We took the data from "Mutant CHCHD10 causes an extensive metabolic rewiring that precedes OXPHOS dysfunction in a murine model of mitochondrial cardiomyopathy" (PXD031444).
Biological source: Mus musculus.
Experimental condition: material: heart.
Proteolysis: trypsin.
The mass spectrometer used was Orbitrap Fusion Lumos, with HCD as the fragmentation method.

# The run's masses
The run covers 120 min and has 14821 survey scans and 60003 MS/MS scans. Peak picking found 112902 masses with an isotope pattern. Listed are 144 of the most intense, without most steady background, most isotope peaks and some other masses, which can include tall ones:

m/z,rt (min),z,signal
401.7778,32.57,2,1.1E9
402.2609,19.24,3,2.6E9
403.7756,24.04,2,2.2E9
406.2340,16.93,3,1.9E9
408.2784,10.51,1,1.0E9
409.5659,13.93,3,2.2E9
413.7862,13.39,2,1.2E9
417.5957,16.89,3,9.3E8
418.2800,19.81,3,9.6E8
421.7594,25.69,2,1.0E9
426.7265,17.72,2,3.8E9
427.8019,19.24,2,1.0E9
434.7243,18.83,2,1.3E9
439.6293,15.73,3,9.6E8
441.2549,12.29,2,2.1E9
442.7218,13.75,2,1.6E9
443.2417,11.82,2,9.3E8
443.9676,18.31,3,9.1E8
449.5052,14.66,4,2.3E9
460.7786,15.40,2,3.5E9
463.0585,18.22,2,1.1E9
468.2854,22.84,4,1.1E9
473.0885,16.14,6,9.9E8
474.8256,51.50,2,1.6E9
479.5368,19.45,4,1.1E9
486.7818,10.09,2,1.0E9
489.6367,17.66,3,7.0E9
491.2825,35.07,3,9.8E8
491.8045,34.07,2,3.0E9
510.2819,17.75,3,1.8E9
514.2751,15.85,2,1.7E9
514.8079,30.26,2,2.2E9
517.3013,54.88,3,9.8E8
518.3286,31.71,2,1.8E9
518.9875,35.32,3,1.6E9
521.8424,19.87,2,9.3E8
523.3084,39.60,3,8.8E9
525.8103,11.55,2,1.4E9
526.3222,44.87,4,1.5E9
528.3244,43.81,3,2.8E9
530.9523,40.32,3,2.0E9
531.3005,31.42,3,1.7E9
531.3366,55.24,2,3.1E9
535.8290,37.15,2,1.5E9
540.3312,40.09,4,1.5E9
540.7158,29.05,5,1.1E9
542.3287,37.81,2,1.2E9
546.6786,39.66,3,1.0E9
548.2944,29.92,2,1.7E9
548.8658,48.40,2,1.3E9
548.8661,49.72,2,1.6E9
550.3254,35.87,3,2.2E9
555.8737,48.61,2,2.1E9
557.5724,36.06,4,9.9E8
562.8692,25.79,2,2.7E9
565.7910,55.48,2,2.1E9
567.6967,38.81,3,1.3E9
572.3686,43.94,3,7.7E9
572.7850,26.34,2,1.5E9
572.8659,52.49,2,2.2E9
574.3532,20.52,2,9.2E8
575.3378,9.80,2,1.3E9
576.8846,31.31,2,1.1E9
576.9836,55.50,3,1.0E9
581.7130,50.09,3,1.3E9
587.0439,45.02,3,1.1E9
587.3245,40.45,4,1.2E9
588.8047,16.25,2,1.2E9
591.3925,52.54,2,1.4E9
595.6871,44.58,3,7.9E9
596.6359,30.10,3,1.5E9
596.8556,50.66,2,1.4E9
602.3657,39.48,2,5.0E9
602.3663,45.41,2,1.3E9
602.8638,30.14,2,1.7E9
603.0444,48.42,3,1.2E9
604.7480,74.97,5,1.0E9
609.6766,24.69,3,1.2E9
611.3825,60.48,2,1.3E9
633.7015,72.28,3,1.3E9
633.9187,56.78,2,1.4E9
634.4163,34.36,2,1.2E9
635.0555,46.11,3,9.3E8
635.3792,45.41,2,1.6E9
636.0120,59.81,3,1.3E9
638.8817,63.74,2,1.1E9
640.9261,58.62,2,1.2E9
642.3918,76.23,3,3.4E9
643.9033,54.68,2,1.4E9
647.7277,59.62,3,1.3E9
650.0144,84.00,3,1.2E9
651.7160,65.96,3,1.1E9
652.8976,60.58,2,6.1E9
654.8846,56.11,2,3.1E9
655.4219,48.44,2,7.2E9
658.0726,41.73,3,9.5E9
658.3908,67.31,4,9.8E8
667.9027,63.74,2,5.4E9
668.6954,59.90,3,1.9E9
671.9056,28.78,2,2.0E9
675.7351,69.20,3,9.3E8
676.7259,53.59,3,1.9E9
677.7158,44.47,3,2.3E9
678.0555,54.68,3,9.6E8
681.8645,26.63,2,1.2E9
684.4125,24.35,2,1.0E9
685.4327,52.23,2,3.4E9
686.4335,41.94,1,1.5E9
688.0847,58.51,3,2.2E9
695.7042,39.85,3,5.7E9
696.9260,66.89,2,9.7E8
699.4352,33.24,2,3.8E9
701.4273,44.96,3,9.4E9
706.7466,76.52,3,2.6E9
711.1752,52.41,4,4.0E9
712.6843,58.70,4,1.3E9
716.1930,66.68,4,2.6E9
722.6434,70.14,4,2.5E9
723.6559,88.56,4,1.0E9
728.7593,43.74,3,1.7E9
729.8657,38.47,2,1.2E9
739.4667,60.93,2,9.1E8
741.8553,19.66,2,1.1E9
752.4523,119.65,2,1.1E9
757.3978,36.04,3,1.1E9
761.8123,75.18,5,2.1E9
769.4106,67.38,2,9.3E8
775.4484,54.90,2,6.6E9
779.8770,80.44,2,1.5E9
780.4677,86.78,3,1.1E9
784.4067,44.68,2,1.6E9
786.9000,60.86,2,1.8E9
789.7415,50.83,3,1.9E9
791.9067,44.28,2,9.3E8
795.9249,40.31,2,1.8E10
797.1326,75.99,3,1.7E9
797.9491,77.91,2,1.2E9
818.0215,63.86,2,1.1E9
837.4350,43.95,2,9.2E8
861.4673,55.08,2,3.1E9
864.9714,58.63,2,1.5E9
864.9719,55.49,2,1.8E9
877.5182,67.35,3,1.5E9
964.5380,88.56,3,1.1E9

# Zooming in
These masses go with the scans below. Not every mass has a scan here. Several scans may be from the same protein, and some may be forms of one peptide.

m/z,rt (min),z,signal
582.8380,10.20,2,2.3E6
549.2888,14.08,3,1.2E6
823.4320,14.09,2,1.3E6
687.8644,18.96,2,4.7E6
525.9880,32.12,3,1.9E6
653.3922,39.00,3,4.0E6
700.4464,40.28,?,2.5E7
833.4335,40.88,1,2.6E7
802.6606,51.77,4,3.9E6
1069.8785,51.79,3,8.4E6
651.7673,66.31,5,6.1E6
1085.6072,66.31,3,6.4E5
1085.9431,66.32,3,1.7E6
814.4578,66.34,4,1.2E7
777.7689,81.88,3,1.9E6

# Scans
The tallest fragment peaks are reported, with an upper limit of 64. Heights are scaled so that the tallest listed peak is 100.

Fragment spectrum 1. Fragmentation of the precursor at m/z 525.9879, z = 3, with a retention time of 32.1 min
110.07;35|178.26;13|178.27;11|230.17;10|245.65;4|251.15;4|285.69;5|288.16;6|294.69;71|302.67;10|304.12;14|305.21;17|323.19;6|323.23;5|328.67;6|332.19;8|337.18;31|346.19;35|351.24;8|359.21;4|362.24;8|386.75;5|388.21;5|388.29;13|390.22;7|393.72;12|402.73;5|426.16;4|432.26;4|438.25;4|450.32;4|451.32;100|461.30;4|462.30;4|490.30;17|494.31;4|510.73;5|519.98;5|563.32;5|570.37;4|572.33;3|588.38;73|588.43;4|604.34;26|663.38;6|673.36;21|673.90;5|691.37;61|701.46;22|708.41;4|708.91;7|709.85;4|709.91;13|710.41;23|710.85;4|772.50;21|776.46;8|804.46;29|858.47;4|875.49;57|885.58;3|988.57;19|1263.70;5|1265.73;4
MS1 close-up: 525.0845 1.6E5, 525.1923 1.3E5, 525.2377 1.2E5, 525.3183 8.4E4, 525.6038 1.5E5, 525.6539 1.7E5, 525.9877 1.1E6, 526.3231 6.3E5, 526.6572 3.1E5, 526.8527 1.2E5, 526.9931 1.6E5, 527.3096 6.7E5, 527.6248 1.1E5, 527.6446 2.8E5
Assignment: (tmtpro)-GQNSLALHK(tmtpro), 99%
Source protein: Ras-related protein Ral-A (Rala, P63321)
Explained peaks: 451.32 y1 | 588.38 y2 | 294.69 y2^2+ | 701.46 y3 | 351.24 y3^2+ | 772.50 y4 | 386.75 y4^2+ | 885.58 y5 | 362.24 b1 | 490.30 b2 | 604.34 b3 | 691.37 b4 | 804.46 b5 | 875.49 b6 | 988.57 b7 | 563.32 b8^2+ | 570.37 y2-H2O | 673.36 b4-H2O | 858.47 b6-NH3 | 462.30 a2 | 663.38 a4 | 776.46 a5 | 519.98 precursor-H2O^3+ | 251.15 int LH | 110.07 immonium H | 305.21 cleaved tag

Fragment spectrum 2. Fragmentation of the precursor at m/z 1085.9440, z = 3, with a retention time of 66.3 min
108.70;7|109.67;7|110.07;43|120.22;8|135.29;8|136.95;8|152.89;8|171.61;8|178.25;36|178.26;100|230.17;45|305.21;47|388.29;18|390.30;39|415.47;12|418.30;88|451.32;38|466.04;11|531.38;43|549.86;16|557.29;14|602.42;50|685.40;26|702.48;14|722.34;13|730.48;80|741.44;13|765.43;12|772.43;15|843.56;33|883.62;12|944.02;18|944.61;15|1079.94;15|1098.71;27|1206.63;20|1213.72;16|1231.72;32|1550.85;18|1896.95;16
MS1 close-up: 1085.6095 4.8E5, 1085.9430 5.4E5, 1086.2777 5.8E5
Assignment: (tmtpro)-ILAQITGTEHLTESENDNTK(tmtpro)K(tmtpro) at M+1, 99%
Source protein: ENH isoform 1e (Pdlim5, D9J302)
Explained peaks: 451.32 y1 | 883.62 y2 | 1098.71 y4 | 549.86 y4^2+ | 772.43 y8^2+ | 944.02 y11^2+ | 1206.63 y16^2+ | 418.30 b1 | 531.38 b2 | 602.42 b3 | 730.48 b4 | 843.56 b5 | 944.61 b6 | 1231.72 b9 | 741.44 b11^2+ | 390.30 a1 | 702.48 a4 | 110.07 immonium H | 305.21 cleaved tag

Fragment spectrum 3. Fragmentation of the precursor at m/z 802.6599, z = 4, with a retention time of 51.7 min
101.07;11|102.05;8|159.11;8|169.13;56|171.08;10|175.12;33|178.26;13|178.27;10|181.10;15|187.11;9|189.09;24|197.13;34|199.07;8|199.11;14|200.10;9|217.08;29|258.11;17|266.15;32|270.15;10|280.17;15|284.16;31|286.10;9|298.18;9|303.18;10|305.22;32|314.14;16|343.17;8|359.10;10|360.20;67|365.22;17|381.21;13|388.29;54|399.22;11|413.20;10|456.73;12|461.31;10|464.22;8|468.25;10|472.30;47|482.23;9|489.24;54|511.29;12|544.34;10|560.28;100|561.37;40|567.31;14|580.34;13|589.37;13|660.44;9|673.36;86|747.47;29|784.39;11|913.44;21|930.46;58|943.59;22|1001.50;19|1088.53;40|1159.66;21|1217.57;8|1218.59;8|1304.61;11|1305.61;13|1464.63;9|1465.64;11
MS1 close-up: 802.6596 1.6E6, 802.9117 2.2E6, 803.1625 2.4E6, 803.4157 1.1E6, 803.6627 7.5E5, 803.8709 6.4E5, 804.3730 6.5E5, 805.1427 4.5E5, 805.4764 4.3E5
Assignment: SEPVSVQK(tmtpro)PTVTSVC(cam)SESAQELAEGQR, 99%
Source protein: ENH isoform 1e (Pdlim5, D9J302)
Explained peaks: 175.12 y1 | 303.18 y2 | 360.20 y3 | 489.24 y4 | 560.28 y5 | 673.36 y6 | 930.46 y8 | 1001.50 y9 | 1088.53 y10 | 1217.57 y11 | 1304.61 y12 | 1464.63 y13 | 217.08 b2 | 314.14 b3 | 413.20 b4 | 1159.66 b8 | 580.34 b8^2+ | 343.17 y3-NH3 | 784.39 y7-H2O | 913.44 y8-NH3 | 456.73 y8-H2O^2+ | 199.07 b2-H2O | 482.23 b5-H2O | 189.09 a2 | 159.11 int VS-CO | 169.13 int PV-CO | 181.10 int PT-H2O | 187.11 int VS | 197.13 int PV | 199.11 int PT | 200.10 int AQ | 258.11 int QE | 266.15 int PVS-H2O | 280.17 int PTV-H2O | 284.16 int PVS | 298.18 int PTV | 399.22 int PTVT | 511.29 int PVSVQ | 561.37 int QK(tmtpro) | 660.44 int VQK(tmtpro) | 747.47 int SVQK(tmtpro) | 943.59 int PVSVQK(tmtpro) | 101.07 immonium Q | 102.05 immonium E | 305.22 cleaved tag | 1218.59 y11 isotope | 1305.61 y12 isotope | 1465.64 y13 isotope

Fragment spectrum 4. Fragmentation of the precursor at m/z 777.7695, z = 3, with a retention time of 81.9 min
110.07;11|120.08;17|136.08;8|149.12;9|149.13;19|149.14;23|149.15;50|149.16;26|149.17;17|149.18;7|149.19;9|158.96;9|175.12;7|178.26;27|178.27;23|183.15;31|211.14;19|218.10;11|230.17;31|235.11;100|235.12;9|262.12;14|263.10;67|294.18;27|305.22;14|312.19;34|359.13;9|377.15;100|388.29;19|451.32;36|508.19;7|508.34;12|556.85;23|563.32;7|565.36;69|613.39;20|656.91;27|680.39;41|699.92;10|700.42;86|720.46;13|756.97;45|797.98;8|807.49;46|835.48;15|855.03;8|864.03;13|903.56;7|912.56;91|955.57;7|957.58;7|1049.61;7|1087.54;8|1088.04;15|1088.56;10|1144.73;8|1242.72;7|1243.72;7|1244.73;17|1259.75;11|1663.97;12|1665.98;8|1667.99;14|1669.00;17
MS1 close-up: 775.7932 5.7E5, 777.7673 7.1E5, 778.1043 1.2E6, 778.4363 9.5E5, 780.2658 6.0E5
Assignment: DFNMPLTISSLK(tmtpro)DGGK(tmtpro), 99%
Source protein: ENH isoform 1e (Pdlim5, D9J302)
Explained peaks: 451.32 y1 | 508.34 y2 | 565.36 y3 | 680.39 y4 | 556.85 y5^2+ | 613.39 y6^2+ | 656.91 y7^2+ | 700.42 y8^2+ | 756.97 y9^2+ | 807.49 y10^2+ | 864.03 y11^2+ | 912.56 y12^2+ | 263.10 b2 | 377.15 b3 | 508.19 b4 | 855.03 y11-H2O^2+ | 903.56 y12-H2O^2+ | 359.13 b3-H2O | 235.11 a2 | 183.15 int PL-CO | 211.14 int PL | 262.12 int FN | 294.18 int PLT-H2O | 312.19 int PLT | 720.46 int SSLK(tmtpro) | 120.08 immonium F | 305.22 cleaved tag

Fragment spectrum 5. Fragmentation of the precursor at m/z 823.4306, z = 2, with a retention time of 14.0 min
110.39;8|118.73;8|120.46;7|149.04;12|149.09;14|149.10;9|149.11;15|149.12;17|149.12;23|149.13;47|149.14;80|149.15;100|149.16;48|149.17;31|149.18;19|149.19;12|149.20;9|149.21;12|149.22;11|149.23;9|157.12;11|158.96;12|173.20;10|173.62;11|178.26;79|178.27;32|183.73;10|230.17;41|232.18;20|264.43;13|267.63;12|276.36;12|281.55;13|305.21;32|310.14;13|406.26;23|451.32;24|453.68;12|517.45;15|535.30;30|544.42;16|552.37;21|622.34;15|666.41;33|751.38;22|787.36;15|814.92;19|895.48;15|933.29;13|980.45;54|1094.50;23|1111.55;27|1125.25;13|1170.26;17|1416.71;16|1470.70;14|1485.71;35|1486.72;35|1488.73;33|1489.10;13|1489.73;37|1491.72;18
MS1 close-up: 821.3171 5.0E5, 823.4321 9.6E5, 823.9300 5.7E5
Assignment: (tmtpro)-TESENDNTK(tmtpro), 99%
Source protein: ENH isoform 1e (Pdlim5, D9J302)
Explained peaks: 451.32 y1 | 552.37 y2 | 666.41 y3 | 895.48 y5 | 1111.55 y7 | 406.26 b1 | 535.30 b2 | 622.34 b3 | 751.38 b4 | 980.45 b6 | 1094.50 b7 | 814.92 precursor-NH3^2+ | 305.21 cleaved tag

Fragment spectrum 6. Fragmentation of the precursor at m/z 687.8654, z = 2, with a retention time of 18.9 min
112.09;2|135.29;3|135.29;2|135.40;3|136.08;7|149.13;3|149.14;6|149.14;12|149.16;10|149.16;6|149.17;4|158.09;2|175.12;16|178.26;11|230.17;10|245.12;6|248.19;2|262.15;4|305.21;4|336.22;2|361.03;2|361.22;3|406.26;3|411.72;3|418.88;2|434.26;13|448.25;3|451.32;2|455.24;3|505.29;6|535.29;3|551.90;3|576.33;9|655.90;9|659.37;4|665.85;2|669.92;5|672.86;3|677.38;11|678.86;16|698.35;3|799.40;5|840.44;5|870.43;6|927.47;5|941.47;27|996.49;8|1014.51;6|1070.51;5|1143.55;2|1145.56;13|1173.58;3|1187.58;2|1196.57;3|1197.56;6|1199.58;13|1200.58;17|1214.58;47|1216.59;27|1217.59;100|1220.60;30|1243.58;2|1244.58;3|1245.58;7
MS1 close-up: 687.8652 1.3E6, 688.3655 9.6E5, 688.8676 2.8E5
Assignment: (tmtpro)-EAATYSSVSR, 99%
Source protein: ENH isoform 1e (Pdlim5, D9J302)
Explained peaks: 175.12 y1 | 262.15 y2 | 361.22 y3 | 448.25 y4 | 535.29 y5 | 698.35 y6 | 799.40 y7 | 870.43 y8 | 941.47 y9 | 434.26 b1 | 505.29 b2 | 576.33 b3 | 677.38 b4 | 840.44 b5 | 927.47 b6 | 1014.51 b7 | 158.09 y1-NH3 | 245.12 y2-NH3 | 659.37 b4-H2O | 996.49 b7-H2O | 406.26 a1 | 678.86 precursor-H2O^2+ | 112.09 immonium R-NH3 | 136.08 immonium Y | 305.21 cleaved tag

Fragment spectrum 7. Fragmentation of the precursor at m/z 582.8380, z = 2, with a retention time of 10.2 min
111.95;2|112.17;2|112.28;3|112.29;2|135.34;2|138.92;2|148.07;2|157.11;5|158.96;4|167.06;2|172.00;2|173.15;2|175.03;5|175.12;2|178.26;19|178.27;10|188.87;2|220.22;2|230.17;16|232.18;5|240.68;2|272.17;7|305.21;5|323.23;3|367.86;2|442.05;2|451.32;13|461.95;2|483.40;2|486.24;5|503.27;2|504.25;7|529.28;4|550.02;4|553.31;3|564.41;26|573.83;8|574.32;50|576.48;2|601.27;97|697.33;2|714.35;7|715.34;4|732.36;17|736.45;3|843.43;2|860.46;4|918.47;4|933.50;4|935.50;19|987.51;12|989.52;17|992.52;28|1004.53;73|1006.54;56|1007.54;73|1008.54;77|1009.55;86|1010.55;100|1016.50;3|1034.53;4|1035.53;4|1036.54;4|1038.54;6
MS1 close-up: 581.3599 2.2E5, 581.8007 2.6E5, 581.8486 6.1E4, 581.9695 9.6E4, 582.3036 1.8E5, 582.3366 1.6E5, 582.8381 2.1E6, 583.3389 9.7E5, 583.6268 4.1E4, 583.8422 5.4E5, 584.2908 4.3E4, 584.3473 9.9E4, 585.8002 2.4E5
Assignment: RGSQGDIK(tmtpro), 98%
Source protein: ENH isoform 1e (Pdlim5, D9J302)
Explained peaks: 451.32 y1 | 564.41 y2 | 736.45 y4 | 486.24 b5 | 601.27 b6 | 714.35 b7 | 697.33 b7-NH3 | 573.83 precursor-H2O^2+ | 574.32 precursor-NH3^2+ | 305.21 cleaved tag

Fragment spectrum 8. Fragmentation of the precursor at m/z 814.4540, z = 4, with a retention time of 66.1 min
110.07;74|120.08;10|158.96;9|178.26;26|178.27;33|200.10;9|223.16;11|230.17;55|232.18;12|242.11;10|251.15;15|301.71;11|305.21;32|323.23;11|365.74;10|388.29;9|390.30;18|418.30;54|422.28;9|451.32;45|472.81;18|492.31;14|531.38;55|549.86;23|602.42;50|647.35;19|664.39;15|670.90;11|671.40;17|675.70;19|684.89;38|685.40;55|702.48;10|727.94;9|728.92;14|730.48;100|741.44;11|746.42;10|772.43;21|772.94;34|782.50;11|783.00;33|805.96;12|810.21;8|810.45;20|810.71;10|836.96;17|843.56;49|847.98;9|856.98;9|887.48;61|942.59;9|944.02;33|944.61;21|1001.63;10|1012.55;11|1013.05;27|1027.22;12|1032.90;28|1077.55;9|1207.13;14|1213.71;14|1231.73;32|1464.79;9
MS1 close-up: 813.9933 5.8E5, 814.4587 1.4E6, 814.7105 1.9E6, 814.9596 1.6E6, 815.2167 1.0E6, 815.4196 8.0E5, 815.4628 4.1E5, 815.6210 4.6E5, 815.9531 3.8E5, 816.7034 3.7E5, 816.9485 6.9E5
Assignment: (tmtpro)-ILAQITGTEHLTESENDNTK(tmtpro)K(tmtpro), 90%
Source protein: ENH isoform 1e (Pdlim5, D9J302)
Explained peaks: 451.32 y1 | 549.86 y4^2+ | 664.39 y6^2+ | 728.92 y7^2+ | 772.43 y8^2+ | 836.96 y9^2+ | 887.48 y10^2+ | 944.02 y11^2+ | 1012.55 y12^2+ | 418.30 b1 | 531.38 b2 | 602.42 b3 | 730.48 b4 | 843.56 b5 | 944.61 b6 | 1001.63 b7 | 1231.73 b9 | 684.89 b10^2+ | 741.44 b11^2+ | 1213.71 b9-H2O | 390.30 a1 | 702.48 a4 | 810.21 precursor-NH3^4+ | 200.10 int AQ | 223.16 int HL-CO | 251.15 int HL | 110.07 immonium H | 305.21 cleaved tag | 685.40 b10^2+ isotope | 772.94 y8^2+ isotope | 810.45 precursor-NH3^4+ isotope | 810.71 precursor-NH3^4+ 2nd isotope

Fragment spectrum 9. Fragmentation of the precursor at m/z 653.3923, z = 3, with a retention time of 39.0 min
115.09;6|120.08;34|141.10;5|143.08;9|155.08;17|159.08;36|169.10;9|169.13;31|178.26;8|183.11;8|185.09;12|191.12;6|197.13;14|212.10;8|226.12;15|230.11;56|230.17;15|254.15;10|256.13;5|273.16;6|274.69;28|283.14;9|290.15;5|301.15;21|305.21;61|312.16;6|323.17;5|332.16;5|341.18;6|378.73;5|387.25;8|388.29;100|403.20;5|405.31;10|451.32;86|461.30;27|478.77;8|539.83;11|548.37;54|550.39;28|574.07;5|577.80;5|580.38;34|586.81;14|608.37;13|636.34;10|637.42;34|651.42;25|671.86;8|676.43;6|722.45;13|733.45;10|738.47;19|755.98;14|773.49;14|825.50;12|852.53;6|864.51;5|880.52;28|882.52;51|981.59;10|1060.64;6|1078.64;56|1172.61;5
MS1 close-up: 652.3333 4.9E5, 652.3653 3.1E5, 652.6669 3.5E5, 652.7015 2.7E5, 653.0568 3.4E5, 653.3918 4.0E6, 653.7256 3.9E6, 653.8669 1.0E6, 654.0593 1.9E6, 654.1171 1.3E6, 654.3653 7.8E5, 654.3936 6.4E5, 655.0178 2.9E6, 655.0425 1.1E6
Assignment: SAAAFK(tmtpro)PVGSTSVK(tmtpro), 99%
Source protein: ENH isoform 1e (Pdlim5, D9J302)
Explained peaks: 451.32 y1 | 550.39 y2 | 637.42 y3 | 738.47 y4 | 825.50 y5 | 882.52 y6 | 981.59 y7 | 1078.64 y8 | 539.83 y8^2+ | 755.98 y9^2+ | 159.08 b2 | 230.11 b3 | 301.15 b4 | 880.52 b6 | 864.51 y6-H2O | 1060.64 y8-H2O | 212.10 b3-H2O | 283.14 b4-H2O | 273.16 a4 | 852.53 a6 | 115.09 int AA-CO | 143.08 int AA | 169.13 int PV-CO | 197.13 int PV | 254.15 int PVG | 290.15 int AAF | 341.18 int PVGS | 580.38 int FK(tmtpro) | 651.42 int AFK(tmtpro) | 722.45 int AAFK(tmtpro) | 120.08 immonium F | 305.21 cleaved tag

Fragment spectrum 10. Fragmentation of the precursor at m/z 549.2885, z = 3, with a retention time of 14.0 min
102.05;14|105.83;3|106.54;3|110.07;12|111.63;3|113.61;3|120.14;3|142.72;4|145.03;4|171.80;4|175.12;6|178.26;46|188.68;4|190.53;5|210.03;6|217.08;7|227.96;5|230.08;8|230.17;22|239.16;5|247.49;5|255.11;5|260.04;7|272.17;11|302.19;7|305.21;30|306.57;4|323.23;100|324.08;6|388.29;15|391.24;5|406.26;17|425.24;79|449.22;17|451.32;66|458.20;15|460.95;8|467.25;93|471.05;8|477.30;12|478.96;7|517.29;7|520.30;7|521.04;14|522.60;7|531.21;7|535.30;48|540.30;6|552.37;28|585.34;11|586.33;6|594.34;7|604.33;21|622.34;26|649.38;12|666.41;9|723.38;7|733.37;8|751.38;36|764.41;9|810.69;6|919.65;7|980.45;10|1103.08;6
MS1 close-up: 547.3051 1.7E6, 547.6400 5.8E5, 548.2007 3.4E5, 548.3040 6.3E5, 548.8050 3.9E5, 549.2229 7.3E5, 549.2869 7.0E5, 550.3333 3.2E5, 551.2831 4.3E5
The same neutral mass as scan 5, at another charge and at about the same time. Shared peaks include scan 5's b1, b2, b3, b4, b6, y1, y2 and y3.
Assignment: (tmtpro)-TESENDNTK(tmtpro), 99%
Source protein: ENH isoform 1e (Pdlim5, D9J302)
Explained peaks: 451.32 y1 | 552.37 y2 | 666.41 y3 | 406.26 b1 | 535.30 b2 | 622.34 b3 | 751.38 b4 | 980.45 b6 | 649.38 y3-NH3 | 764.41 y4-NH3 | 517.29 b2-H2O | 604.33 b3-H2O | 733.37 b4-H2O | 594.34 a3 | 723.38 a4 | 102.05 immonium E | 305.21 cleaved tag

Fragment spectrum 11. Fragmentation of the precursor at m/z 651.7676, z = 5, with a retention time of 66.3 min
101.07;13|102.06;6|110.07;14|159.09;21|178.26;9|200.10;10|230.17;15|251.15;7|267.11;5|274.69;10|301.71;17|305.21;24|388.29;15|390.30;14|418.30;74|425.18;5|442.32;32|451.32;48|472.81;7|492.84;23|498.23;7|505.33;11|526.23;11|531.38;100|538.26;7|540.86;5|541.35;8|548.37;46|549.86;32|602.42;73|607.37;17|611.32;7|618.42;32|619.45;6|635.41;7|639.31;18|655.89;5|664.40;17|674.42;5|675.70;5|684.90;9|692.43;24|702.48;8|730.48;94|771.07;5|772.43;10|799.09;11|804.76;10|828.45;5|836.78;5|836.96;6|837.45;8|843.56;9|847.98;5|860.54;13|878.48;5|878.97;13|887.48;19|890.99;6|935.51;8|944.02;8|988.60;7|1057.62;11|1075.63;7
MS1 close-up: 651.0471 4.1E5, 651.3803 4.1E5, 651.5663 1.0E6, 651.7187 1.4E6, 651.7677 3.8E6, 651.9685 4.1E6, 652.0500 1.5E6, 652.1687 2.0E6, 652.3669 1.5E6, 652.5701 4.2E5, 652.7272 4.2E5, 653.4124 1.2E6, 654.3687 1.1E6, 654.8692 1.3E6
The same neutral mass as scan 8, in a different charge state and at about the same time. Recurring here: that scan's b10^2+, y1, y4^2+, y6^2+, y8^2+, y9^2+, y10^2+ and y11^2+.
Assignment: (tmtpro)-ILAQITGTEHLTESENDNTK(tmtpro)K(tmtpro), 99%
Source protein: ENH isoform 1e (Pdlim5, D9J302)
Explained peaks: 451.32 y1 | 442.32 y2^2+ | 492.84 y3^2+ | 549.86 y4^2+ | 607.37 y5^2+ | 664.40 y6^2+ | 772.43 y8^2+ | 836.96 y9^2+ | 887.48 y10^2+ | 944.02 y11^2+ | 771.07 y15^3+ | 804.76 y16^3+ | 418.30 b1 | 531.38 b2 | 602.42 b3 | 730.48 b4 | 843.56 b5 | 684.90 b10^2+ | 935.51 b20^3+ | 540.86 y4-H2O^2+ | 541.35 y4-NH3^2+ | 655.89 y6-NH3^2+ | 828.45 y9-NH3^2+ | 878.48 y10-H2O^2+ | 878.97 y10-NH3^2+ | 890.99 b14-H2O^2+ | 390.30 a1 | 702.48 a4 | 200.10 int AQ | 251.15 int HL | 267.11 int EH | 425.18 int GTEH | 101.07 immonium Q | 102.06 immonium E | 110.07 immonium H | 305.21 cleaved tag | 837.45 y9^2+ isotope
Looks chimeric with: (tmtpro)-TVIIEQSWGSPK(tmtpro)/3 at m/z 651.71, with 505.33 b2 | 548.37 y2 | 618.42 b3 | 635.41 y3 | 692.43 y4 | 860.54 b5 | 988.60 b6 | 1075.63 b7

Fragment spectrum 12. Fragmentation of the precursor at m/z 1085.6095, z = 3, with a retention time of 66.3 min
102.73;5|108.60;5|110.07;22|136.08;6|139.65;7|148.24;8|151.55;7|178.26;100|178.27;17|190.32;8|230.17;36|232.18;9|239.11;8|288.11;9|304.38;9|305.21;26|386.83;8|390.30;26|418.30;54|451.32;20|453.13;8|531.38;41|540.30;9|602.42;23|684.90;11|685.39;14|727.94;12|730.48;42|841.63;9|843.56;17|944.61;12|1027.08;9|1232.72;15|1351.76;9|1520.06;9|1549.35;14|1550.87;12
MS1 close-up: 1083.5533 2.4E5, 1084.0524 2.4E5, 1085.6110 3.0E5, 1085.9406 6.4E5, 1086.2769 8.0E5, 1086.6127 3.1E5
Same neutral mass as scan 11, in a different charge state and at about the same time. The peaks in common include scan 11's b1, b2, b3, b4, b5, b10^2+ and y1.
Assignment: (tmtpro)-ILAQITGTEHLTESENDNTK(tmtpro)K(tmtpro), 90%
Source protein: ENH isoform 1e (Pdlim5, D9J302)
Explained peaks: 451.32 y1 | 418.30 b1 | 531.38 b2 | 602.42 b3 | 730.48 b4 | 843.56 b5 | 944.61 b6 | 684.90 b10^2+ | 1351.76 b10-NH3 | 390.30 a1 | 110.07 immonium H | 305.21 cleaved tag | 685.39 b10^2+ isotope

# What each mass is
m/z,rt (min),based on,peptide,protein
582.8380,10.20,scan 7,RGSQGDIK(tmtpro),Pdlim5
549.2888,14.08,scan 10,(tmtpro)-TESENDNTK(tmtpro),Pdlim5
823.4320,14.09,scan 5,(tmtpro)-TESENDNTK(tmtpro),Pdlim5
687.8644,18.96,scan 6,(tmtpro)-EAATYSSVSR,Pdlim5
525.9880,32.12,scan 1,(tmtpro)-GQNSLALHK(tmtpro),Rala
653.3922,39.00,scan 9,SAAAFK(tmtpro)PVGSTSVK(tmtpro),Pdlim5
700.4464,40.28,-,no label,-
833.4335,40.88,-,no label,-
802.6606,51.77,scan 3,SEPVSVQK(tmtpro)PTVTSVC(cam)SESAQELAEGQR,Pdlim5
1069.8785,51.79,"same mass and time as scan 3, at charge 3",SEPVSVQK(tmtpro)PTVTSVC(cam)SESAQELAEGQR,Pdlim5
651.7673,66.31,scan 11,(tmtpro)-ILAQITGTEHLTESENDNTK(tmtpro)K(tmtpro),Pdlim5
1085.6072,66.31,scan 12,(tmtpro)-ILAQITGTEHLTESENDNTK(tmtpro)K(tmtpro),Pdlim5
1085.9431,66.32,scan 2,(tmtpro)-ILAQITGTEHLTESENDNTK(tmtpro)K(tmtpro) at M+1,Pdlim5
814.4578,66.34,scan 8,(tmtpro)-ILAQITGTEHLTESENDNTK(tmtpro)K(tmtpro),Pdlim5
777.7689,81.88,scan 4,DFNMPLTISSLK(tmtpro)DGGK(tmtpro),Pdlim5

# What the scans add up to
- Scans 2, 3, 4, 5, 6, 7, 8, 9, 10, 11 and 12: 7 peptides of ENH isoform 1e (Pdlim5, D9J302). These scans cover residues 23-38, 90-124, 176-196, 232-241 and 368-381 of its 614 residues.